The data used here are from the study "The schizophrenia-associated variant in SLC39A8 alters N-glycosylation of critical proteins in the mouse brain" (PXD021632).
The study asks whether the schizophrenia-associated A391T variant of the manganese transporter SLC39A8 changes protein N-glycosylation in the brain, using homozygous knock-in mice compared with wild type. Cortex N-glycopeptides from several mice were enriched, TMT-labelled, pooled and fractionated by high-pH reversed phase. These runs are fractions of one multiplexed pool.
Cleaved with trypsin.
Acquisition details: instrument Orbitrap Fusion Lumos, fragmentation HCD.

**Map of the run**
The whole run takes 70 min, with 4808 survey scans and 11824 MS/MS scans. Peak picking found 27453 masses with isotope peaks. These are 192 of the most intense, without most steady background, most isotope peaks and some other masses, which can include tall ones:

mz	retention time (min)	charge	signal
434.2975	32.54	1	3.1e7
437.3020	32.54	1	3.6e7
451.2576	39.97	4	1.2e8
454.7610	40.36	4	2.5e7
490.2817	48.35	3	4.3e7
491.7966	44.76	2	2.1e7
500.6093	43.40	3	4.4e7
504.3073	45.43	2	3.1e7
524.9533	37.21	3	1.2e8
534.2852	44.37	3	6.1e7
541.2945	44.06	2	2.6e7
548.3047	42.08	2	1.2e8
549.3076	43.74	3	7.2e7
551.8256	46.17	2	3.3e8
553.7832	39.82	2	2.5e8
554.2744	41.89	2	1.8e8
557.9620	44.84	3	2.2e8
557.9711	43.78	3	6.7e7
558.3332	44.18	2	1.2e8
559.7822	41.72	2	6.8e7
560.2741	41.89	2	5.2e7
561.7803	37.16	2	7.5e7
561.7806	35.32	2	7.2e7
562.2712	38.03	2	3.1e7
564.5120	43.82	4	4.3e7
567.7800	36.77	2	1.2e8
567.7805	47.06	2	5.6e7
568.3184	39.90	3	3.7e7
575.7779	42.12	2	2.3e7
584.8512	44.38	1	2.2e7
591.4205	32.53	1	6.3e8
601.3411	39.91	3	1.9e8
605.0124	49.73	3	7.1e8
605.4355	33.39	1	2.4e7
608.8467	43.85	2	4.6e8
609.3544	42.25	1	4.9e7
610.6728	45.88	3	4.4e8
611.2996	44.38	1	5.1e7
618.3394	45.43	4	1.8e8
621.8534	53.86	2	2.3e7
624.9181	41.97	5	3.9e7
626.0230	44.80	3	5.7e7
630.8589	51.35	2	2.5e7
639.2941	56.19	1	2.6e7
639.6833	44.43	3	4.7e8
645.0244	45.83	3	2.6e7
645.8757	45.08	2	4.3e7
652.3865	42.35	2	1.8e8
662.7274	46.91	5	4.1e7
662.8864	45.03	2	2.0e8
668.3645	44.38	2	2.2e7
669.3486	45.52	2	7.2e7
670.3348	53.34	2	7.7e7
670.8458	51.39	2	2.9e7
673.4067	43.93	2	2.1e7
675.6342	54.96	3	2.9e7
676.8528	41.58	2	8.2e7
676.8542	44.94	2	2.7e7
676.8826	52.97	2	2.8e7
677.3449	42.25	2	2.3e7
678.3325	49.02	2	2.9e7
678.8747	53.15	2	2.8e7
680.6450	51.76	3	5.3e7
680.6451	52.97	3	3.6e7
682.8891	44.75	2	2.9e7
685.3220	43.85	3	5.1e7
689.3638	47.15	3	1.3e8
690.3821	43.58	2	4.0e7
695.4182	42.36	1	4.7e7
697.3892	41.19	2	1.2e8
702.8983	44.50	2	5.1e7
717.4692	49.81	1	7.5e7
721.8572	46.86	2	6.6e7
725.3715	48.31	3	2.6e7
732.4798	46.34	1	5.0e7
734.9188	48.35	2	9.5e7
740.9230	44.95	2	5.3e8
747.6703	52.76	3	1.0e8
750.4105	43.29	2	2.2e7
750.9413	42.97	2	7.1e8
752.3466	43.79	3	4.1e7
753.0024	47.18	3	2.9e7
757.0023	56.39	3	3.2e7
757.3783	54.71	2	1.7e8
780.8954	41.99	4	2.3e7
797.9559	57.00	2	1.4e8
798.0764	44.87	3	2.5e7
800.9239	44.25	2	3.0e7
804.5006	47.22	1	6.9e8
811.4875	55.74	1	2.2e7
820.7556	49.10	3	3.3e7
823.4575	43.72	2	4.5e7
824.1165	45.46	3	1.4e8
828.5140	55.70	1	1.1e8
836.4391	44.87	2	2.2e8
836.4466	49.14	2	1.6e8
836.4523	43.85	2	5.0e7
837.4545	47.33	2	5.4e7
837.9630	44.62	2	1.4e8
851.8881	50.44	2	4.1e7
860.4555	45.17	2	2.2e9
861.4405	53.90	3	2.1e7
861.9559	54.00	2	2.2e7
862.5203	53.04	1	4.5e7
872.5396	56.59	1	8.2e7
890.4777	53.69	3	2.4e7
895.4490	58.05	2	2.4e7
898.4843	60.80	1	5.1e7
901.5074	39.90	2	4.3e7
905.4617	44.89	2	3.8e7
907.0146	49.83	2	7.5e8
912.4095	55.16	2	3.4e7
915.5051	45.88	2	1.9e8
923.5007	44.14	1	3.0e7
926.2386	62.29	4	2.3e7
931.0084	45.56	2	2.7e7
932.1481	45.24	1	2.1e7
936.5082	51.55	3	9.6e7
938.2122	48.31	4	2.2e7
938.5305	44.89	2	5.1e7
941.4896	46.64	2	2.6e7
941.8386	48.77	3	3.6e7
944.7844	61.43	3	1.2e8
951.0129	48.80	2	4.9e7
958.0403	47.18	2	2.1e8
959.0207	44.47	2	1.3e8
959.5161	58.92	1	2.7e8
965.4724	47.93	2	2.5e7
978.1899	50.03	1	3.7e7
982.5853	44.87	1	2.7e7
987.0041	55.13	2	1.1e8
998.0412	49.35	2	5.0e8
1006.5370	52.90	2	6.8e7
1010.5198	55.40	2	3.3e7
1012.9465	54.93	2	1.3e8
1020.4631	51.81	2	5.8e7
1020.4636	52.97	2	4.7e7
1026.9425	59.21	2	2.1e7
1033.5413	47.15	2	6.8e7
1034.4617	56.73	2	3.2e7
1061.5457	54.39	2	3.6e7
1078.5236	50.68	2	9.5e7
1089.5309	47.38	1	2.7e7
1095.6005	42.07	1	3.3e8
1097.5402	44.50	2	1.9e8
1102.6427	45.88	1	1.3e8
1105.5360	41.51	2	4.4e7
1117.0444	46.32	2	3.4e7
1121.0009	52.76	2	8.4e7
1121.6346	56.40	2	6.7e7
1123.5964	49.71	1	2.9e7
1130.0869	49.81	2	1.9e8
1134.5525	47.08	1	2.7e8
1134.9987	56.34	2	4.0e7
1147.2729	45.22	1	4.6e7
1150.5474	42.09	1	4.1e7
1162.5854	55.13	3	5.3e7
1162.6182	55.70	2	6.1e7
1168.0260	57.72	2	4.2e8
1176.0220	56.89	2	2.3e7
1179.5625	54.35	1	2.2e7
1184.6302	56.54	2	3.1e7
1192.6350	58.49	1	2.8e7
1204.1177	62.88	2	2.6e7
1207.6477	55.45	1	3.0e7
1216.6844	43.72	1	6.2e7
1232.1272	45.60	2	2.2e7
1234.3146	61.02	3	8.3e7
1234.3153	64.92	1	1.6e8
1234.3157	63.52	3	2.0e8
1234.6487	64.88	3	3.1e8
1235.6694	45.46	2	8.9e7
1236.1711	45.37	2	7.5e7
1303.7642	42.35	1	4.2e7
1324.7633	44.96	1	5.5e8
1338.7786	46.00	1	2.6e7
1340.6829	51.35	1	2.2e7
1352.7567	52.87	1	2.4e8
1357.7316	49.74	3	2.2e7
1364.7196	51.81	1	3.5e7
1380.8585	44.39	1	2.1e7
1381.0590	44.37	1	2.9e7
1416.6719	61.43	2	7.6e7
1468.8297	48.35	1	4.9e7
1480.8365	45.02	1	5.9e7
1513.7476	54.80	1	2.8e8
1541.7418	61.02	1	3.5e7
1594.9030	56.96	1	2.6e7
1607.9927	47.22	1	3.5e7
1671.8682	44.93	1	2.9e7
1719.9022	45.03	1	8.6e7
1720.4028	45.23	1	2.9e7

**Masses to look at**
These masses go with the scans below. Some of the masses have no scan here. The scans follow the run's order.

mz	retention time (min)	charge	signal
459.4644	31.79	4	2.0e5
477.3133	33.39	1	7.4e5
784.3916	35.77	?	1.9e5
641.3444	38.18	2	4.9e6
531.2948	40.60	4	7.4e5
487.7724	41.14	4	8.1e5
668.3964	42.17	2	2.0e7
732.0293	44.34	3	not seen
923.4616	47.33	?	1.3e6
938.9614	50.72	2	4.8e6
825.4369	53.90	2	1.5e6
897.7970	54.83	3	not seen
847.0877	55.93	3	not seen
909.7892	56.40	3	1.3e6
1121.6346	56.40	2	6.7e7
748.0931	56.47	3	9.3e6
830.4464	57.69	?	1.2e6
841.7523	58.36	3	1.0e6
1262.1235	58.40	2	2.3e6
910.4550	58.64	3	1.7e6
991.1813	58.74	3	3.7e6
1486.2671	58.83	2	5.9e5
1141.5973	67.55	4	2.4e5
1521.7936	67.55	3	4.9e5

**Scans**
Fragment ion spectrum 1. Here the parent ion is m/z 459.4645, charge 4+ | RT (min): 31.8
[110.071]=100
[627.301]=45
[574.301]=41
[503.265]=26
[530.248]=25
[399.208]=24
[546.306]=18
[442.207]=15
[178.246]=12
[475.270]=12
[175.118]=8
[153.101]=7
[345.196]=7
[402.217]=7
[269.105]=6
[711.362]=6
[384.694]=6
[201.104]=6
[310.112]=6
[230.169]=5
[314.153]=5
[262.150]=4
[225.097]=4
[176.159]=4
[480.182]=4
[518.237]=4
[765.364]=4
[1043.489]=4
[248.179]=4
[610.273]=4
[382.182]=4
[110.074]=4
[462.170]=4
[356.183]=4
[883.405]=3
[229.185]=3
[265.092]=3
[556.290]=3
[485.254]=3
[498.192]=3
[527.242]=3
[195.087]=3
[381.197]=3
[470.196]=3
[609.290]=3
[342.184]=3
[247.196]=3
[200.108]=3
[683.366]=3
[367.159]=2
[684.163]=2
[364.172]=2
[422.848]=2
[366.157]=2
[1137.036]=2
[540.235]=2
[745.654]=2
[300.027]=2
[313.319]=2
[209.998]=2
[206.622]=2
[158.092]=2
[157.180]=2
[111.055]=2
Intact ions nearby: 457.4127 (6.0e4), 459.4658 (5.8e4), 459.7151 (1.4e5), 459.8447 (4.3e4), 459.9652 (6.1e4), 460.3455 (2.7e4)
Best match: [TMT6plex]-N[Deamidated]GTAHGN[Deamidated]STHPMHSR [0.99]
Fragment ions:
imm(H)	110.071
y1-NH3	158.092
y1	175.118
internal HG	195.087
y3^2+	200.108
internal HS	225.097
whole tag	230.169
y2	262.150
internal MH	269.105
internal HGN[Deamidated]	310.112
y5^2+	314.153
b1	345.196
b5^2+	356.183
internal HPM	366.157
y3-H2O	381.197
y3-NH3	382.182
b6^2+	384.694
y3	399.208
b2	402.217
b7^2+	442.207
a3	475.270
b3-H2O	485.254
b3	503.265
b9-H2O^2+	527.242
y4	530.248
a4	546.306
b4-H2O	556.290
b4	574.301
y5-H2O	609.290
y5-NH3	610.273
y5	627.301
a5	683.366
b5	711.362
b7	883.405

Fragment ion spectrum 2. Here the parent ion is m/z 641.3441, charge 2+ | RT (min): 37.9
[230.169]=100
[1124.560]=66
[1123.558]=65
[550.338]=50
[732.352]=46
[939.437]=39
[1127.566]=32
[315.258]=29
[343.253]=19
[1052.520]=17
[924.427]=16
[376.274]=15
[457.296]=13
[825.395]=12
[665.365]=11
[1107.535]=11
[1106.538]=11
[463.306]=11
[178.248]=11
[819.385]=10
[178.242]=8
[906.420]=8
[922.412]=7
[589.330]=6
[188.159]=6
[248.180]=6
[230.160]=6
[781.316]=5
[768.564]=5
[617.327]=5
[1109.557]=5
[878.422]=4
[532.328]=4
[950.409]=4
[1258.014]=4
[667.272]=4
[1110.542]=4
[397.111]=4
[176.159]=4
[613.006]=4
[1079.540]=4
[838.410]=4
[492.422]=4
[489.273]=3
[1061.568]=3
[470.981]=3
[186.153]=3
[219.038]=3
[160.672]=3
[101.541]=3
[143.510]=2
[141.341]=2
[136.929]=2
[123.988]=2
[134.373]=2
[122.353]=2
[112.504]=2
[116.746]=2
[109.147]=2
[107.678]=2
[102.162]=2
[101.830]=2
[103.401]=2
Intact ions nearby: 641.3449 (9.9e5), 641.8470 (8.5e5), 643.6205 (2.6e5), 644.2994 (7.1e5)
Best match: [TMT6plex]-INC[Carbamidomethyl]N[Deamidated]SSK[TMT6plex] [0.99]
Fragment ions:
whole tag	230.169
a1	315.258
b1	343.253
y1	376.274
b2	457.296
y2	463.306
y3-H2O	532.328
y3	550.338
a3	589.330
b3	617.327
y4	665.365
b4	732.352
b5	819.385
y5	825.395
a6	878.422
b6	906.420
y6-NH3	922.412
y6	939.437

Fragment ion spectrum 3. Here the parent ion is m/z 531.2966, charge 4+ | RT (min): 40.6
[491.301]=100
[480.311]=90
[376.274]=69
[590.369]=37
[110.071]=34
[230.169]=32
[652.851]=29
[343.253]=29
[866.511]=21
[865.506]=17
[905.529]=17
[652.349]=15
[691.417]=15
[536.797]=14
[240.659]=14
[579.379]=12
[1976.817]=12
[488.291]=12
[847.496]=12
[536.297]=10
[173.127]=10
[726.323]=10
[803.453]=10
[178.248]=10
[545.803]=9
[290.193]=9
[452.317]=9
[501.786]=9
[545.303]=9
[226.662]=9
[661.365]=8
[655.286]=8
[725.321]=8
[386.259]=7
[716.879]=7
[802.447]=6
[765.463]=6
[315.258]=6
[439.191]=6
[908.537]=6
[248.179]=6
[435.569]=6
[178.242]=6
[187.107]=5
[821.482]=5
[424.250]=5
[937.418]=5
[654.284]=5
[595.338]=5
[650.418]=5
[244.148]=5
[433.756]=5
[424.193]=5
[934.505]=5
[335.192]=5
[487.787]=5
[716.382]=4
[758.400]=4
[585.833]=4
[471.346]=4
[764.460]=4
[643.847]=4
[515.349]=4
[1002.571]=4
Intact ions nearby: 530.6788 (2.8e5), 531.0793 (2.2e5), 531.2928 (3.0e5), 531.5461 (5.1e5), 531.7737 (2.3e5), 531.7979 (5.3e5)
Best match: [TMT6plex]-IHVAGGTHSVN[Deamidated]QTVN[Deamidated]K[TMT6plex] [0.98]
Fragment ions:
imm(H)	110.071
internal SV	187.107
whole tag	230.169
b2^2+	240.659
b3^2+	290.193
a1	315.258
b1	343.253
y1	376.274
b7-H2O^2+	424.250
internal HSVN[Deamidated]	439.191
a2	452.317
b2	480.311
y2	491.301
b8^2+	501.786
b9-H2O^2+	536.297
b9^2+	545.303
b9^2+ isotope	545.803
b3	579.379
b10-H2O^2+	585.833
y3	590.369
b4	650.418
b11^2+	652.349
y4	691.417
b12^2+	716.382
b12^2+ isotope	716.879
b6	764.460
y5-NH3	802.447
b7-H2O	847.496
b7	865.506
y6	934.505
b8	1002.571

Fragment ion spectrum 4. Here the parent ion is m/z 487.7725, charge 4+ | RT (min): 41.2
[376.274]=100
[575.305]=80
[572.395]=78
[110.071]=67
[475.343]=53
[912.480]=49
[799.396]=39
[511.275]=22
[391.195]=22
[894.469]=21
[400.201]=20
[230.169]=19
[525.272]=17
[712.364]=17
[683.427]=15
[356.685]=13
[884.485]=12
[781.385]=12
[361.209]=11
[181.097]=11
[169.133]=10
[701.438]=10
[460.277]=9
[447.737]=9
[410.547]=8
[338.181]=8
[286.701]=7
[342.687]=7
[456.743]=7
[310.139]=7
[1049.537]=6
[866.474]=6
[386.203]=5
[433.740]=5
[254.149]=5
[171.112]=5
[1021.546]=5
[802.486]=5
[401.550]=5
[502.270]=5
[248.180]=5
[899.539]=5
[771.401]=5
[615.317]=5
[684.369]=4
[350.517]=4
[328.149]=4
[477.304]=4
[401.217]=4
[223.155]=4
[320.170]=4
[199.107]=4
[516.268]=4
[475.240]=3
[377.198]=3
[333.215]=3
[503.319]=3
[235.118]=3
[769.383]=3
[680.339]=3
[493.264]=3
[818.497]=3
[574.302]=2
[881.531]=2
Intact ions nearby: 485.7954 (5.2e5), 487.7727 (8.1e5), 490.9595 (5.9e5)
Best match: [TMT6plex]-MVN[Deamidated]HSLHPTEPVK[TMT6plex] [0.99]
Fragment ions:
imm(H)	110.071
internal PT-CO	171.112
internal PT-H2O	181.097
internal PT	199.107
whole tag	230.169
internal HP	235.118
y3^2+	286.701
internal PTE-H2O	310.139
internal HSL-H2O	320.170
internal PTE	328.149
a1	333.215
internal HSL	338.181
b7^3+	350.517
b4^2+	356.685
b1	361.209
y1	376.274
b5-H2O^2+	391.195
b5^2+	400.201
b6-H2O^2+	447.737
b6^2+	456.743
b2	460.277
internal HSLH	475.240
y2	475.343
b7-H2O^2+	516.268
b7^2+	525.272
y3	572.395
b3	575.305
b9-H2O^2+	615.317
y4-H2O	683.427
a4	684.369
y4	701.438
b4	712.364
a5	771.401
b5-H2O	781.385
b5	799.396
y5	802.486
y6-H2O	881.531
a6	884.485
b6-H2O	894.469
y6	899.539
b6	912.480
a7	1021.546
b7	1049.537

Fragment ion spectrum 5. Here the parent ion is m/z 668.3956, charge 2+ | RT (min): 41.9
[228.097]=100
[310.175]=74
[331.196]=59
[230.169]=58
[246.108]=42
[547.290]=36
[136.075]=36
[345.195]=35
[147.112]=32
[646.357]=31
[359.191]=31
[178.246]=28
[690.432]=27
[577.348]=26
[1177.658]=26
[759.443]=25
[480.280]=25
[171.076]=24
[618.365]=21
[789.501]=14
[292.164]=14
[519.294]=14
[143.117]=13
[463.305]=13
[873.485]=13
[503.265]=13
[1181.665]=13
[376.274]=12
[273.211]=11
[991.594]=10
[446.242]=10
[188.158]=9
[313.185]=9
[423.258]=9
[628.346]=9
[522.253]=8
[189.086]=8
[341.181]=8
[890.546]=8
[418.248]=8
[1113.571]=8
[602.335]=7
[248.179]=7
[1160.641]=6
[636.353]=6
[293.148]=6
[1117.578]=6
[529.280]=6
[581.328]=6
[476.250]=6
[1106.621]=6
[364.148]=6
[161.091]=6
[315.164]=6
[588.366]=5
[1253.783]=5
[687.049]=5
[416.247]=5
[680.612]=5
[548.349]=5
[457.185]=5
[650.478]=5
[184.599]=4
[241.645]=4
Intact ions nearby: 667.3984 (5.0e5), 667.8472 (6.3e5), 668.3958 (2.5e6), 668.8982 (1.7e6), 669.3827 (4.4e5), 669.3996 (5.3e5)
Best match: [TMT6plex]-N[Deamidated]TTVLNSK[TMT6plex] [0.99]
Fragment ions:
whole tag	230.169
internal LNS	315.164
b1	345.195
y1	376.274
a2	418.248
b2	446.242
y2	463.305
a3	519.294
b3-H2O	529.280
b3	547.290
y3	577.348
a4	618.365
b4-H2O	628.346
b4	646.357
y4	690.432
b5	759.443
y5	789.501
b6	873.485
y6	890.546
y7	991.594

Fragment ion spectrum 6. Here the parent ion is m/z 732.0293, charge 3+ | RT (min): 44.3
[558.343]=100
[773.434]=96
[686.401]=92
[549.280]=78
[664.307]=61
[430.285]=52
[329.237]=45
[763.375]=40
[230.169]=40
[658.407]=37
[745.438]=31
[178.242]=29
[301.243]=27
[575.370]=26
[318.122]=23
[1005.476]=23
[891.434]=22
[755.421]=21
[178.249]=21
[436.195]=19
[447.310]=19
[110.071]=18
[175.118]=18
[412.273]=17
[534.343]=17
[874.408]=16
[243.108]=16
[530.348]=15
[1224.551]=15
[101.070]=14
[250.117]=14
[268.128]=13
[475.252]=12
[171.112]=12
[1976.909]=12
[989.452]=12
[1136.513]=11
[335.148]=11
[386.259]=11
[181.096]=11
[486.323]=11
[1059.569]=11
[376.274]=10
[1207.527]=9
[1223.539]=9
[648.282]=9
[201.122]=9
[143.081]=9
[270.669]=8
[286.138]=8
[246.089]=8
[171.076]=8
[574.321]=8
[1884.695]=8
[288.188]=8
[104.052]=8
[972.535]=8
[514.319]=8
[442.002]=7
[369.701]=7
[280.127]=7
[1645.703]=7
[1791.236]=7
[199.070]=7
Best match: [TMT6plex]-VTQQSPTSMNQVN[Deamidated]LTC[Carbamidomethyl]R [0.99]
Fragment ions:
imm(Q)	101.070
imm(M)	104.052
y1	175.118
whole tag	230.169
internal NQ	243.108
internal MN	246.089
internal SPT-H2O	268.128
internal SPT	286.138
a1	301.243
y2-NH3	318.122
b1	329.237
y2	335.148
b2-H2O	412.273
b2	430.285
y3	436.195
a3	530.348
y4	549.280
b3	558.343
a4	658.407
y5	664.307
b4	686.401
a5	745.438
b5-H2O	755.421
y6	763.375
b5	773.434
y7-NH3	874.408
y7	891.434
y8	1005.476
y9	1136.513
y10	1223.539

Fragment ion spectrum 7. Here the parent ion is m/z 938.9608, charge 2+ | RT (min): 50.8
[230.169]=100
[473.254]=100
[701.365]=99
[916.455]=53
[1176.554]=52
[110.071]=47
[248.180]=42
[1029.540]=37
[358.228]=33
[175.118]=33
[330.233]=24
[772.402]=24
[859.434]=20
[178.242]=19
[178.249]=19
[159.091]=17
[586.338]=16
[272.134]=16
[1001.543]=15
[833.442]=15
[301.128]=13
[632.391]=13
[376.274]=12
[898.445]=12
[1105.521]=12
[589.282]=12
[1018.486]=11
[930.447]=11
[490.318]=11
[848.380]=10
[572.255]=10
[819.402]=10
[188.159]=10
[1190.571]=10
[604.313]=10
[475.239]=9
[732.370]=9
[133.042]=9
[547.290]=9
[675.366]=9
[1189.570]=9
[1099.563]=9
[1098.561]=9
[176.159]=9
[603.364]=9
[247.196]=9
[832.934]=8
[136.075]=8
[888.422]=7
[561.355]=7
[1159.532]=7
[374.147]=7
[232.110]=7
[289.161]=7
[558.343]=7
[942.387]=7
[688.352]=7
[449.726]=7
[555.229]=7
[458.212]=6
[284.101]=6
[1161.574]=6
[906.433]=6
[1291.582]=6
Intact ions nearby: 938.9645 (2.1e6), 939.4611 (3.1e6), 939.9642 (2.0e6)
Best match: [TMT6plex]-QDLN[Deamidated]ASGLC[Carbamidomethyl]VNWNR [0.99]
Fragment ions:
imm(C(cam))	133.042
imm(W)	159.091
y1	175.118
whole tag	230.169
y2-NH3	272.134
y2	289.161
internal NW	301.128
a1	330.233
b1	358.228
internal C[Carbamidomethyl]VN	374.147
y3-NH3	458.212
b2	473.254
y3	475.239
a3	558.343
y4-NH3	572.255
b3	586.338
y4	589.282
y5	688.352
b4	701.365
b5	772.402
y6	848.380
b6	859.434
b7-H2O	898.445
b7	916.455
parent-NH3^2+	930.447
a8	1001.543
y8	1018.486
b8	1029.540
y9	1105.521
y10-NH3	1159.532
a9	1161.574
y10	1176.554
b9	1189.570
b9 isotope	1190.571
y11	1291.582

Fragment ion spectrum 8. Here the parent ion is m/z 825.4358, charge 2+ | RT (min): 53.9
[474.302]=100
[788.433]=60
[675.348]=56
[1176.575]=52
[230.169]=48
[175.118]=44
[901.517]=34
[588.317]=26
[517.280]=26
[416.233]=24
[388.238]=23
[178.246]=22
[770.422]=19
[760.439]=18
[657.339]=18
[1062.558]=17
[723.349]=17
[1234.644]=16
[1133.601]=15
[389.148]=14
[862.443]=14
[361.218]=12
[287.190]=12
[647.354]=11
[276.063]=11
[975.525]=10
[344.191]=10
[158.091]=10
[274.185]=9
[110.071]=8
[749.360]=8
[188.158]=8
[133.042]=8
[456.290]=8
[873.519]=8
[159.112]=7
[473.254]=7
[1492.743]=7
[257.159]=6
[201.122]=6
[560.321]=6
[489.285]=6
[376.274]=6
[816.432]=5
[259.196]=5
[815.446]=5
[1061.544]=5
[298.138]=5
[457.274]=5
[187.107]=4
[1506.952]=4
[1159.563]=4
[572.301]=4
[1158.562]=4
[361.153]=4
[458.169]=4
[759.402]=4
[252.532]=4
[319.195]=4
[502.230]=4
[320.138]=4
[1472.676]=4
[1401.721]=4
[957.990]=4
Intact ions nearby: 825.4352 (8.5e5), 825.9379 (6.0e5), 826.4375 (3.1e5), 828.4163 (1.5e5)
Best match: [TMT6plex]-GETASLLC[Carbamidomethyl]N[Deamidated]ISVR [0.99]
Fragment ions:
imm(C(cam))	133.042
y1-NH3	158.091
internal SV-CO	159.112
y1	175.118
internal SV	187.107
internal SL	201.122
whole tag	230.169
y2-NH3	257.159
a1	259.196
y2	274.185
internal C[Carbamidomethyl]N[Deamidated]	276.063
b1	287.190
y3-NH3	344.191
y3	361.218
a2	388.238
internal LC[Carbamidomethyl]N[Deamidated]	389.148
b2	416.233
y4-H2O	456.290
y4-NH3	457.274
y4	474.302
a3	489.285
internal LLC[Carbamidomethyl]N[Deamidated]	502.230
b3	517.280
a4	560.321
y5-NH3	572.301
b4	588.317
a5	647.354
b5-H2O	657.339
b5	675.348
y6	749.360
a6	760.439
b6-H2O	770.422
b6	788.433
parent-H2O^2+	816.432
y7	862.443
a7	873.519
b7	901.517
y8	975.525
b8	1061.544
y9	1062.558
y10	1133.601
b9-H2O	1158.562
b9-H2O isotope	1159.563
b9	1176.575
y11	1234.644

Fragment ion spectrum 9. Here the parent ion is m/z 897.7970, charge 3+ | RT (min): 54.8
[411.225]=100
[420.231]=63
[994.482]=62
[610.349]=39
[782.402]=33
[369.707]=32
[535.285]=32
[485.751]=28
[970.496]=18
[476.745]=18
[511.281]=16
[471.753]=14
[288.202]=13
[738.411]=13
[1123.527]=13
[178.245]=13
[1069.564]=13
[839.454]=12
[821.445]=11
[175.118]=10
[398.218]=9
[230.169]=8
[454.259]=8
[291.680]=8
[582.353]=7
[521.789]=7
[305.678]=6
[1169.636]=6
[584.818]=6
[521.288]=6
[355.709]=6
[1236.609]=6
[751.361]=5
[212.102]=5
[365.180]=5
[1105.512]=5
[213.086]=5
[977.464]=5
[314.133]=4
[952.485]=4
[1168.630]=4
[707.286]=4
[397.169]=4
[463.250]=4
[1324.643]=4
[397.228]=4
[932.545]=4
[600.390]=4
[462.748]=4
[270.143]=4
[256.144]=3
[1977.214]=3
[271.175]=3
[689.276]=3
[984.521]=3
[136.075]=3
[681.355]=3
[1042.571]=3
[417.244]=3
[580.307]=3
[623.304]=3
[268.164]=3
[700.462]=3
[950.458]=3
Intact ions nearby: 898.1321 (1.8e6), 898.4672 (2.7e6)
Best match: [TMT6plex]-SHGVQTMVVLSSLEPN[Deamidated]TTYEIR [0.98]
Fragment ions:
imm(Y)	136.075
y1	175.118
internal PN[Deamidated]	213.086
whole tag	230.169
b3^2+	256.144
y2-NH3	271.175
y2	288.202
b4^2+	305.678
internal PN[Deamidated]T	314.133
b5^2+	369.707
b6-H2O^2+	411.225
y3	417.244
b6^2+	420.231
b2	454.259
b7-H2O^2+	476.745
b7^2+	485.751
b3	511.281
b8^2+	535.285
y4	580.307
a4	582.353
b9^2+	584.818
b4	610.349
y5	681.355
internal PN[Deamidated]TTYE	707.286
b5	738.411
y6	782.402
b6-H2O	821.445
b6	839.454
b7-H2O	952.485
b7	970.496
y8	994.482
b8	1069.564
y9-H2O	1105.512
y9	1123.527
b9	1168.630
y10	1236.609

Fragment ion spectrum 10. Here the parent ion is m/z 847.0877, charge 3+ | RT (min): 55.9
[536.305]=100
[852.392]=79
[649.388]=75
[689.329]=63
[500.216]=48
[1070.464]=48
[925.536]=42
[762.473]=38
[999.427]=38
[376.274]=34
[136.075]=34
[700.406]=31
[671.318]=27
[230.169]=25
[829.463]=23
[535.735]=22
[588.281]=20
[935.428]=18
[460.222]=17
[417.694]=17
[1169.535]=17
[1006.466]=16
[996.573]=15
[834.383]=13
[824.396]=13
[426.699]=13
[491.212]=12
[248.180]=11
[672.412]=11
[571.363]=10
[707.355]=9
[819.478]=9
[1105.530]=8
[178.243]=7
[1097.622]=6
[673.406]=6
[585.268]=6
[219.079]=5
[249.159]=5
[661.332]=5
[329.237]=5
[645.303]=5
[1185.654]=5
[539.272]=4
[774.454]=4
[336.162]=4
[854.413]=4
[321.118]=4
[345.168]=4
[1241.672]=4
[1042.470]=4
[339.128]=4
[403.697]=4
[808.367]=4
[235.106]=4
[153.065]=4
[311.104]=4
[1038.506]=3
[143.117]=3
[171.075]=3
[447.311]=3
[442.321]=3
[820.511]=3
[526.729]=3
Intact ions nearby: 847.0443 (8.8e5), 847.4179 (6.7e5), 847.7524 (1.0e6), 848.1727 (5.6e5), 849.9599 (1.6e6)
Best match: [TMT6plex]-DN[Deamidated]QTYM[Oxidation]AVEGSTAYLLC[Carbamidomethyl]K[TMT6plex] [0.98]
Fragment ions:
imm(Y)	136.075
internal M[Oxidation]A	219.079
whole tag	230.169
internal AY	235.106
internal YM[Oxidation]	311.104
y1	376.274
b2	460.222
y2	536.305
b3	588.281
y3	649.388
a4	661.332
b4-H2O	671.318
b4	689.329
y4	762.473
a5	824.396
b5-H2O	834.383
b5	852.392
y5	925.536
b6-CH4SO	935.428
y6	996.573
b6	999.427
b7-CH4SO	1006.466
a7	1042.470
b7	1070.464
y7	1097.622
b8-CH4SO	1105.530
b8	1169.535
y9	1241.672

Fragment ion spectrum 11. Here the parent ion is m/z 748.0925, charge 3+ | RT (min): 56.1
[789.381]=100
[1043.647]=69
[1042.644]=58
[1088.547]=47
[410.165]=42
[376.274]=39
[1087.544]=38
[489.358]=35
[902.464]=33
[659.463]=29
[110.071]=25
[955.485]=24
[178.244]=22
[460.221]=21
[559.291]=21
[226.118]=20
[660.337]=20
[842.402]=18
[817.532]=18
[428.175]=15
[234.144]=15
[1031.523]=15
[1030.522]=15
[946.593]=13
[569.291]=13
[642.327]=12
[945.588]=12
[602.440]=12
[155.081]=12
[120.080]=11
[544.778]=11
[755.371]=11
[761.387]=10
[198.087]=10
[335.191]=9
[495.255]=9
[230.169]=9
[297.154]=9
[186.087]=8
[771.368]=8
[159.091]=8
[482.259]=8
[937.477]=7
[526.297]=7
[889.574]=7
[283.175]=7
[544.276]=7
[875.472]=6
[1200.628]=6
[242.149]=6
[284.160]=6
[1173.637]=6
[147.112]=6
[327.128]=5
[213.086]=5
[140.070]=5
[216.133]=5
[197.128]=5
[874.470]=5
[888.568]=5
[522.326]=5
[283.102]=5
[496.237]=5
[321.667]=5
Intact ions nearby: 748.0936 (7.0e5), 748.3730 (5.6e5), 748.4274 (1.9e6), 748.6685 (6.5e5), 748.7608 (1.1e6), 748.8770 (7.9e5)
Best match: [TMT6plex]-N[Deamidated]N[Deamidated]VTEIQGIPGAASGLIK[TMT6plex] [0.99]
Fragment ions:
internal PG	155.081
internal QG	186.087
internal PGA	226.118
whole tag	230.169
internal IQ	242.149
internal PGAA	297.154
y1	376.274
b2	460.221
y2	489.358
b3	559.291
y3	602.440
b4-H2O	642.327
y4	659.463
b4	660.337
a5	761.387
b5-H2O	771.368
b5	789.381
y6	817.532
a6	874.470
y7	888.568
b6	902.464
y8	945.588
y8 isotope	946.593
b7	1030.522
b7 isotope	1031.523
y9	1042.644
y9 isotope	1043.647
b8	1087.544
b8 isotope	1088.547
b9	1200.628

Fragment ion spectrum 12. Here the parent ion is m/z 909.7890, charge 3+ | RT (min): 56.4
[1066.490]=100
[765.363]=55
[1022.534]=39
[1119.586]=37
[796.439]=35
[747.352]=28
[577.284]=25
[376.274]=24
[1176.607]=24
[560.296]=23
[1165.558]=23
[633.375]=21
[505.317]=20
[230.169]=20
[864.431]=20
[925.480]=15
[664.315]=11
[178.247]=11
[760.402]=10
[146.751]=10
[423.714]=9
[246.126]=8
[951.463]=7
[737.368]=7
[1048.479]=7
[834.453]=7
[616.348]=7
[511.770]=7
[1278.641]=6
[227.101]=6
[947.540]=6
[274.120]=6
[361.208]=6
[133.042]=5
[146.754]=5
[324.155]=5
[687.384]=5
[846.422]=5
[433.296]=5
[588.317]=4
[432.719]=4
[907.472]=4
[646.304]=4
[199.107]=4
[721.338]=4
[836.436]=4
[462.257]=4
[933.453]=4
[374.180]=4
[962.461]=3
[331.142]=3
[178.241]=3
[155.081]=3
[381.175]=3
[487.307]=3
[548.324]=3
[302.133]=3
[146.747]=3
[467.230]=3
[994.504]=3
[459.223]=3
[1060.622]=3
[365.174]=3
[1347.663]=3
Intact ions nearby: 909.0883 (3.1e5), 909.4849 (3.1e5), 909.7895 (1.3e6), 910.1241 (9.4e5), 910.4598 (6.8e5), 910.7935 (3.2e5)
Best match: [TMT6plex]-MTN[Deamidated]STVSDVLC[Carbamidomethyl]IGPPEYQEK[TMT6plex] [0.99]
Fragment ions:
imm(C(cam))	133.042
internal GP	155.081
internal PE-CO	199.107
internal PE	227.101
whole tag	230.169
internal LC[Carbamidomethyl]-CO	246.126
internal LC[Carbamidomethyl]	274.120
internal VSD	302.133
internal PPE	324.155
internal C[Carbamidomethyl]IG	331.142
b1	361.208
y1	376.274
internal GPPE	381.175
b2	462.257
y2-H2O	487.307
y2	505.317
y6^2+	511.770
y7^2+	560.296
b3	577.284
y3-NH3	616.348
y3	633.375
b4-H2O	646.304
b4	664.315
a5	737.368
b5-H2O	747.352
b5	765.363
y4	796.439
a6	836.436
b6-H2O	846.422
b6	864.431
y5-H2O	907.472
y5	925.480
b7-H2O	933.453
b7	951.463
y6	1022.534
b8-H2O	1048.479
b8	1066.490
y7	1119.586
b9	1165.558
y8	1176.607
b10	1278.641

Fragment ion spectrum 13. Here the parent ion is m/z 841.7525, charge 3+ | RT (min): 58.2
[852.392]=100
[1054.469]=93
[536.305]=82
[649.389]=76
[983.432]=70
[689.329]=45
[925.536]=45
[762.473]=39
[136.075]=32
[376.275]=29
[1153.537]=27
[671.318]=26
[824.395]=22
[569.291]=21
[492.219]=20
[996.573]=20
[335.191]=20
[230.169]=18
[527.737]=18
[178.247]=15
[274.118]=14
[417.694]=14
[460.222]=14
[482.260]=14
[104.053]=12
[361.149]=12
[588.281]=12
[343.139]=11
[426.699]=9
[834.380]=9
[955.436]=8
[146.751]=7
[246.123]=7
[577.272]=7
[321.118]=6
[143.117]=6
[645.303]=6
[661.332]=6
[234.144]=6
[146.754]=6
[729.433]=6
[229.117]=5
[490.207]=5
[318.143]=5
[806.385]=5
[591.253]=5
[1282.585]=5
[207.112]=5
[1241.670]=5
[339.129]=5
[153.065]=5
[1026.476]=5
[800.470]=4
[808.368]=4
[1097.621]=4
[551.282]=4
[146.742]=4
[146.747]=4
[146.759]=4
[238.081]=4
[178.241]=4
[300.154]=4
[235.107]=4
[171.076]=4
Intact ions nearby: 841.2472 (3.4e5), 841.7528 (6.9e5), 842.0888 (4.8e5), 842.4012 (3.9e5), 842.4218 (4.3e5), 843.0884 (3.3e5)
Compared with scan 10, the neutral mass is about 16.01 Da lighter. Shared peaks include that scan's y1, y2, y3, y4, y5, y6, y7 and y9. Shifted by that mass: that scan's b6 to 983.432, b7 to 1054.469, b8 to 1153.537.
Best match: [TMT6plex]-DN[Deamidated]QTYMAVEGSTAYLLC[Carbamidomethyl]K[TMT6plex] [0.98]
Fragment ions:
imm(M)	104.053
imm(Y)	136.075
internal AY-CO	207.112
internal VE	229.117
whole tag	230.169
internal AY	235.107
internal LC[Carbamidomethyl]-CO	246.123
internal LC[Carbamidomethyl]	274.118
internal AVE	300.154
y1	376.275
b2	460.222
y2	536.305
b3	588.281
y3	649.389
a4	661.332
b4-H2O	671.318
b4	689.329
y4	762.473
a5	824.395
b5-H2O	834.380
b5	852.392
y5	925.536
a6	955.436
b6	983.432
y6	996.573
a7	1026.476
b7	1054.469
y7	1097.621
b8	1153.537
y9	1241.670
b9	1282.585

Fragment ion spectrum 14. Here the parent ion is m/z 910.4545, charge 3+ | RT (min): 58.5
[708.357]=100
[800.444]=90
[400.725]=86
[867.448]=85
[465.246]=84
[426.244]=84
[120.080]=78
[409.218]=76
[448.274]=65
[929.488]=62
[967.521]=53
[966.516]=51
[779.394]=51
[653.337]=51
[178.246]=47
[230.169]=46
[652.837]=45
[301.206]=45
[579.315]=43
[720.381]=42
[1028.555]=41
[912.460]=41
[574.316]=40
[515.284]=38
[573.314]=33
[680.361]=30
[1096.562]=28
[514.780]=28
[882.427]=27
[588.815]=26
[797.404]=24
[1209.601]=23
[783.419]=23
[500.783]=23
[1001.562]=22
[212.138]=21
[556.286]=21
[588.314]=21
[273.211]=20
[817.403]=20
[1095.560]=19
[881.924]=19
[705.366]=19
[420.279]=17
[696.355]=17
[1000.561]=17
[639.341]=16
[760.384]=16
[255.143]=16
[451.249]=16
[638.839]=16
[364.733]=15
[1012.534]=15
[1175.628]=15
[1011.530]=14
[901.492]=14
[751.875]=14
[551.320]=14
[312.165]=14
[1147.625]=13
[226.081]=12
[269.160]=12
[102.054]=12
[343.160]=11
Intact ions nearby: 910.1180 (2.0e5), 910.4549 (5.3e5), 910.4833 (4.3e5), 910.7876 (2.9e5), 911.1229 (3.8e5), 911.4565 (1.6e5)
Best match: [TMT6plex]-AREVDEVFESQNEVFFFPGPR at M+1 [0.99]
Fragment ions:
imm(E)	102.054
imm(F)	120.080
whole tag	230.169
y2-NH3	255.143
a1	273.211
b1	301.206
y3-NH3	312.165
internal NEV	343.160
b5^2+	400.725
y4-NH3	409.218
y4	426.244
b6^2+	465.246
b7^2+	514.780
b7^2+ isotope	515.284
y5-NH3	556.286
y5	573.314
y5 isotope	574.316
b8-H2O^2+	579.315
b8^2+	588.314
b8^2+ isotope	588.815
b9^2+	652.837
b9^2+ isotope	653.337
b10^2+	696.355
y6	720.381
b11-NH3^2+	751.875
b11^2+	760.384
b5-NH3	783.419
b5	800.444
b12^2+	817.403
y7	867.448
b13^2+	881.924
b13^2+ isotope	882.427
a6	901.492
b6-NH3	912.460
b6	929.488
y8	966.516
y8 isotope	967.521
a7	1000.561
a7 isotope	1001.562
b7-NH3	1011.530
b7-NH3 isotope	1012.534
b7	1028.555
y9	1095.560
y9 isotope	1096.562
a8	1147.625
b8	1175.628
y10	1209.601

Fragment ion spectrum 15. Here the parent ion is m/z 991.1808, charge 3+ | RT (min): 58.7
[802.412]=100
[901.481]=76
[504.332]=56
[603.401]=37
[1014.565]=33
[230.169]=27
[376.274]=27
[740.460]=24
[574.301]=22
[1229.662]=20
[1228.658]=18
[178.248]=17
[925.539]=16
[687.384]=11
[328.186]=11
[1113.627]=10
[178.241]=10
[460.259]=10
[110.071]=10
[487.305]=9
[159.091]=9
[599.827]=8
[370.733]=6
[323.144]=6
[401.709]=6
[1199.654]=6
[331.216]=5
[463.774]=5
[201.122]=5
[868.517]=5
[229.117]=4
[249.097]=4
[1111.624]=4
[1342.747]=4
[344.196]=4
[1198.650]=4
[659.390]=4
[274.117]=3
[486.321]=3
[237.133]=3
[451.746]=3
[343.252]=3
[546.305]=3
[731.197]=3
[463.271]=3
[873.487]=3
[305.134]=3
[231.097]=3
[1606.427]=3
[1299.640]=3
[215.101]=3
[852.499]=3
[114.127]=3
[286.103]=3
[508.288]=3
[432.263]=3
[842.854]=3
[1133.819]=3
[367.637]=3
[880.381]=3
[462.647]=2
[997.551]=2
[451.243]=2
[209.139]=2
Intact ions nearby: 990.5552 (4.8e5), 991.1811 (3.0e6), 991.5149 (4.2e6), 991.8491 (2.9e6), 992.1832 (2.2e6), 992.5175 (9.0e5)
Best match: [TMT6plex]-TENLDVIVN[Deamidated]ISDTESWGQHVQK[TMT6plex] [0.98]
Fragment ions:
imm(H)	110.071
imm(W)	159.091
internal IS	201.122
internal HV-CO	209.139
internal DV	215.101
internal LD	229.117
whole tag	230.169
internal TE	231.097
internal HV	237.133
internal SW	274.117
internal GQH	323.144
internal LDV	328.186
b1	331.216
y4^2+	370.733
y1	376.274
a2	432.263
b2	460.259
y6^2+	463.271
y2-H2O	486.321
y2-NH3	487.305
y2	504.332
a3	546.305
b3	574.301
y8^2+	599.827
y3	603.401
a4	659.390
b4	687.384
y4	740.460
b5	802.412
y5	868.517
a6	873.487
b6	901.481
y6	925.539
b7	1014.565
y7	1111.624
b8	1113.627
y8	1198.650
b9	1228.658
b9 isotope	1229.662

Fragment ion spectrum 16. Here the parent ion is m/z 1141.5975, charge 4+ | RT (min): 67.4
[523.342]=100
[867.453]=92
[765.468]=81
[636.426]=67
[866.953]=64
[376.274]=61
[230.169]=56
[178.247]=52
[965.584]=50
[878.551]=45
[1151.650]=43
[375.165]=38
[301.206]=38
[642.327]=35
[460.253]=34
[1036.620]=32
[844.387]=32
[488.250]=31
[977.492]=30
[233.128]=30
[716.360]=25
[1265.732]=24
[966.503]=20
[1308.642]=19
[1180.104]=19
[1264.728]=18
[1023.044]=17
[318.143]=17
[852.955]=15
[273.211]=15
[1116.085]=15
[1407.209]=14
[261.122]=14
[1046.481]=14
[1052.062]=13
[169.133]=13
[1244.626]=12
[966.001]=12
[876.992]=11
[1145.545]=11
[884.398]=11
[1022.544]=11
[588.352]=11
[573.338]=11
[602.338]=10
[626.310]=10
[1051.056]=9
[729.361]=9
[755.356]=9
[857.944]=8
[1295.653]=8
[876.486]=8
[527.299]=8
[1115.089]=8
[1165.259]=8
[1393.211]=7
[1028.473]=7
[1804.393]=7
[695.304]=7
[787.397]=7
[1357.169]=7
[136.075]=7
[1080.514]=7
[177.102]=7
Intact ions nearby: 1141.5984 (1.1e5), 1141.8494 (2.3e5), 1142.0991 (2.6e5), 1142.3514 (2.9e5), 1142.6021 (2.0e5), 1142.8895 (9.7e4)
Best match: [TMT6plex]-APEDSN[Deamidated]TTVTEK[TMT6plex]PTLGQEEEPVPYGGILDASLELFK[TMT6plex] [0.99]
Fragment ions:
imm(Y)	136.075
whole tag	230.169
internal PY-CO	233.128
internal PY	261.122
a1	273.211
b1	301.206
internal PYG	318.143
internal PYGG	375.165
y1	376.274
internal PYGGI	488.250
y2	523.342
b3	527.299
internal TEK[TMT6plex]	588.352
internal PTLGQE	626.310
y3	636.426
b4	642.327
b5	729.361
y4	765.468
b6	844.387
b12-H2O^2+	857.944
b12^2+	866.953
b12^2+ isotope	867.453
y14^2+	876.486
y14^2+ isotope	876.992
y5	878.551
y6	965.584
b14^2+	966.001
b14^2+ isotope	966.503
b15^2+	1022.544
b15^2+ isotope	1023.044
b8-H2O	1028.473
y7	1036.620
b8	1046.481
b16^2+	1051.056
b17^2+	1115.089
b9	1145.545
y8	1151.650
y9	1264.728
y9 isotope	1265.732
b20^2+	1308.642
b21^2+	1357.169

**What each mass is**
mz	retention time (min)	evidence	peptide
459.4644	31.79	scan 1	[TMT6plex]-N[Deamidated]GTAHGN[Deamidated]STHPMHSR
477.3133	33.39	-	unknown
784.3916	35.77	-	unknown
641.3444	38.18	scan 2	[TMT6plex]-INC[Carbamidomethyl]N[Deamidated]SSK[TMT6plex]
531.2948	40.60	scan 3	[TMT6plex]-IHVAGGTHSVN[Deamidated]QTVN[Deamidated]K[TMT6plex]
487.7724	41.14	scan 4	[TMT6plex]-MVN[Deamidated]HSLHPTEPVK[TMT6plex]
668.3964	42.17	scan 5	[TMT6plex]-N[Deamidated]TTVLNSK[TMT6plex]
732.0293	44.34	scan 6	[TMT6plex]-VTQQSPTSMNQVN[Deamidated]LTC[Carbamidomethyl]R
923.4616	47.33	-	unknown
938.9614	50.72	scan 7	[TMT6plex]-QDLN[Deamidated]ASGLC[Carbamidomethyl]VNWNR
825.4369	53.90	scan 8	[TMT6plex]-GETASLLC[Carbamidomethyl]N[Deamidated]ISVR
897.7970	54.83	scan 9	[TMT6plex]-SHGVQTMVVLSSLEPN[Deamidated]TTYEIR
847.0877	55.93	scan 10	[TMT6plex]-DN[Deamidated]QTYM[Oxidation]AVEGSTAYLLC[Carbamidomethyl]K[TMT6plex]
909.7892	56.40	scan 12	[TMT6plex]-MTN[Deamidated]STVSDVLC[Carbamidomethyl]IGPPEYQEK[TMT6plex]
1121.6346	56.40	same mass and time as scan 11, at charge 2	[TMT6plex]-N[Deamidated]N[Deamidated]VTEIQGIPGAASGLIK[TMT6plex]
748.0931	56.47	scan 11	[TMT6plex]-N[Deamidated]N[Deamidated]VTEIQGIPGAASGLIK[TMT6plex]
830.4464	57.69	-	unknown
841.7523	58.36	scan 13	[TMT6plex]-DN[Deamidated]QTYMAVEGSTAYLLC[Carbamidomethyl]K[TMT6plex]
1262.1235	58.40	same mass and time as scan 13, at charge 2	[TMT6plex]-DN[Deamidated]QTYMAVEGSTAYLLC[Carbamidomethyl]K[TMT6plex]
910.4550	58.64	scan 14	[TMT6plex]-AREVDEVFESQNEVFFFPGPR at M+1
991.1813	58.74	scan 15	[TMT6plex]-TENLDVIVN[Deamidated]ISDTESWGQHVQK[TMT6plex]
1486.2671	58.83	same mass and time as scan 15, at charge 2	[TMT6plex]-TENLDVIVN[Deamidated]ISDTESWGQHVQK[TMT6plex]
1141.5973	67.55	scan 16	[TMT6plex]-APEDSN[Deamidated]TTVTEK[TMT6plex]PTLGQEEEPVPYGGILDASLELFK[TMT6plex]
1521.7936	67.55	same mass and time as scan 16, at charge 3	[TMT6plex]-APEDSN[Deamidated]TTVTEK[TMT6plex]PTLGQEEEPVPYGGILDASLELFK[TMT6plex]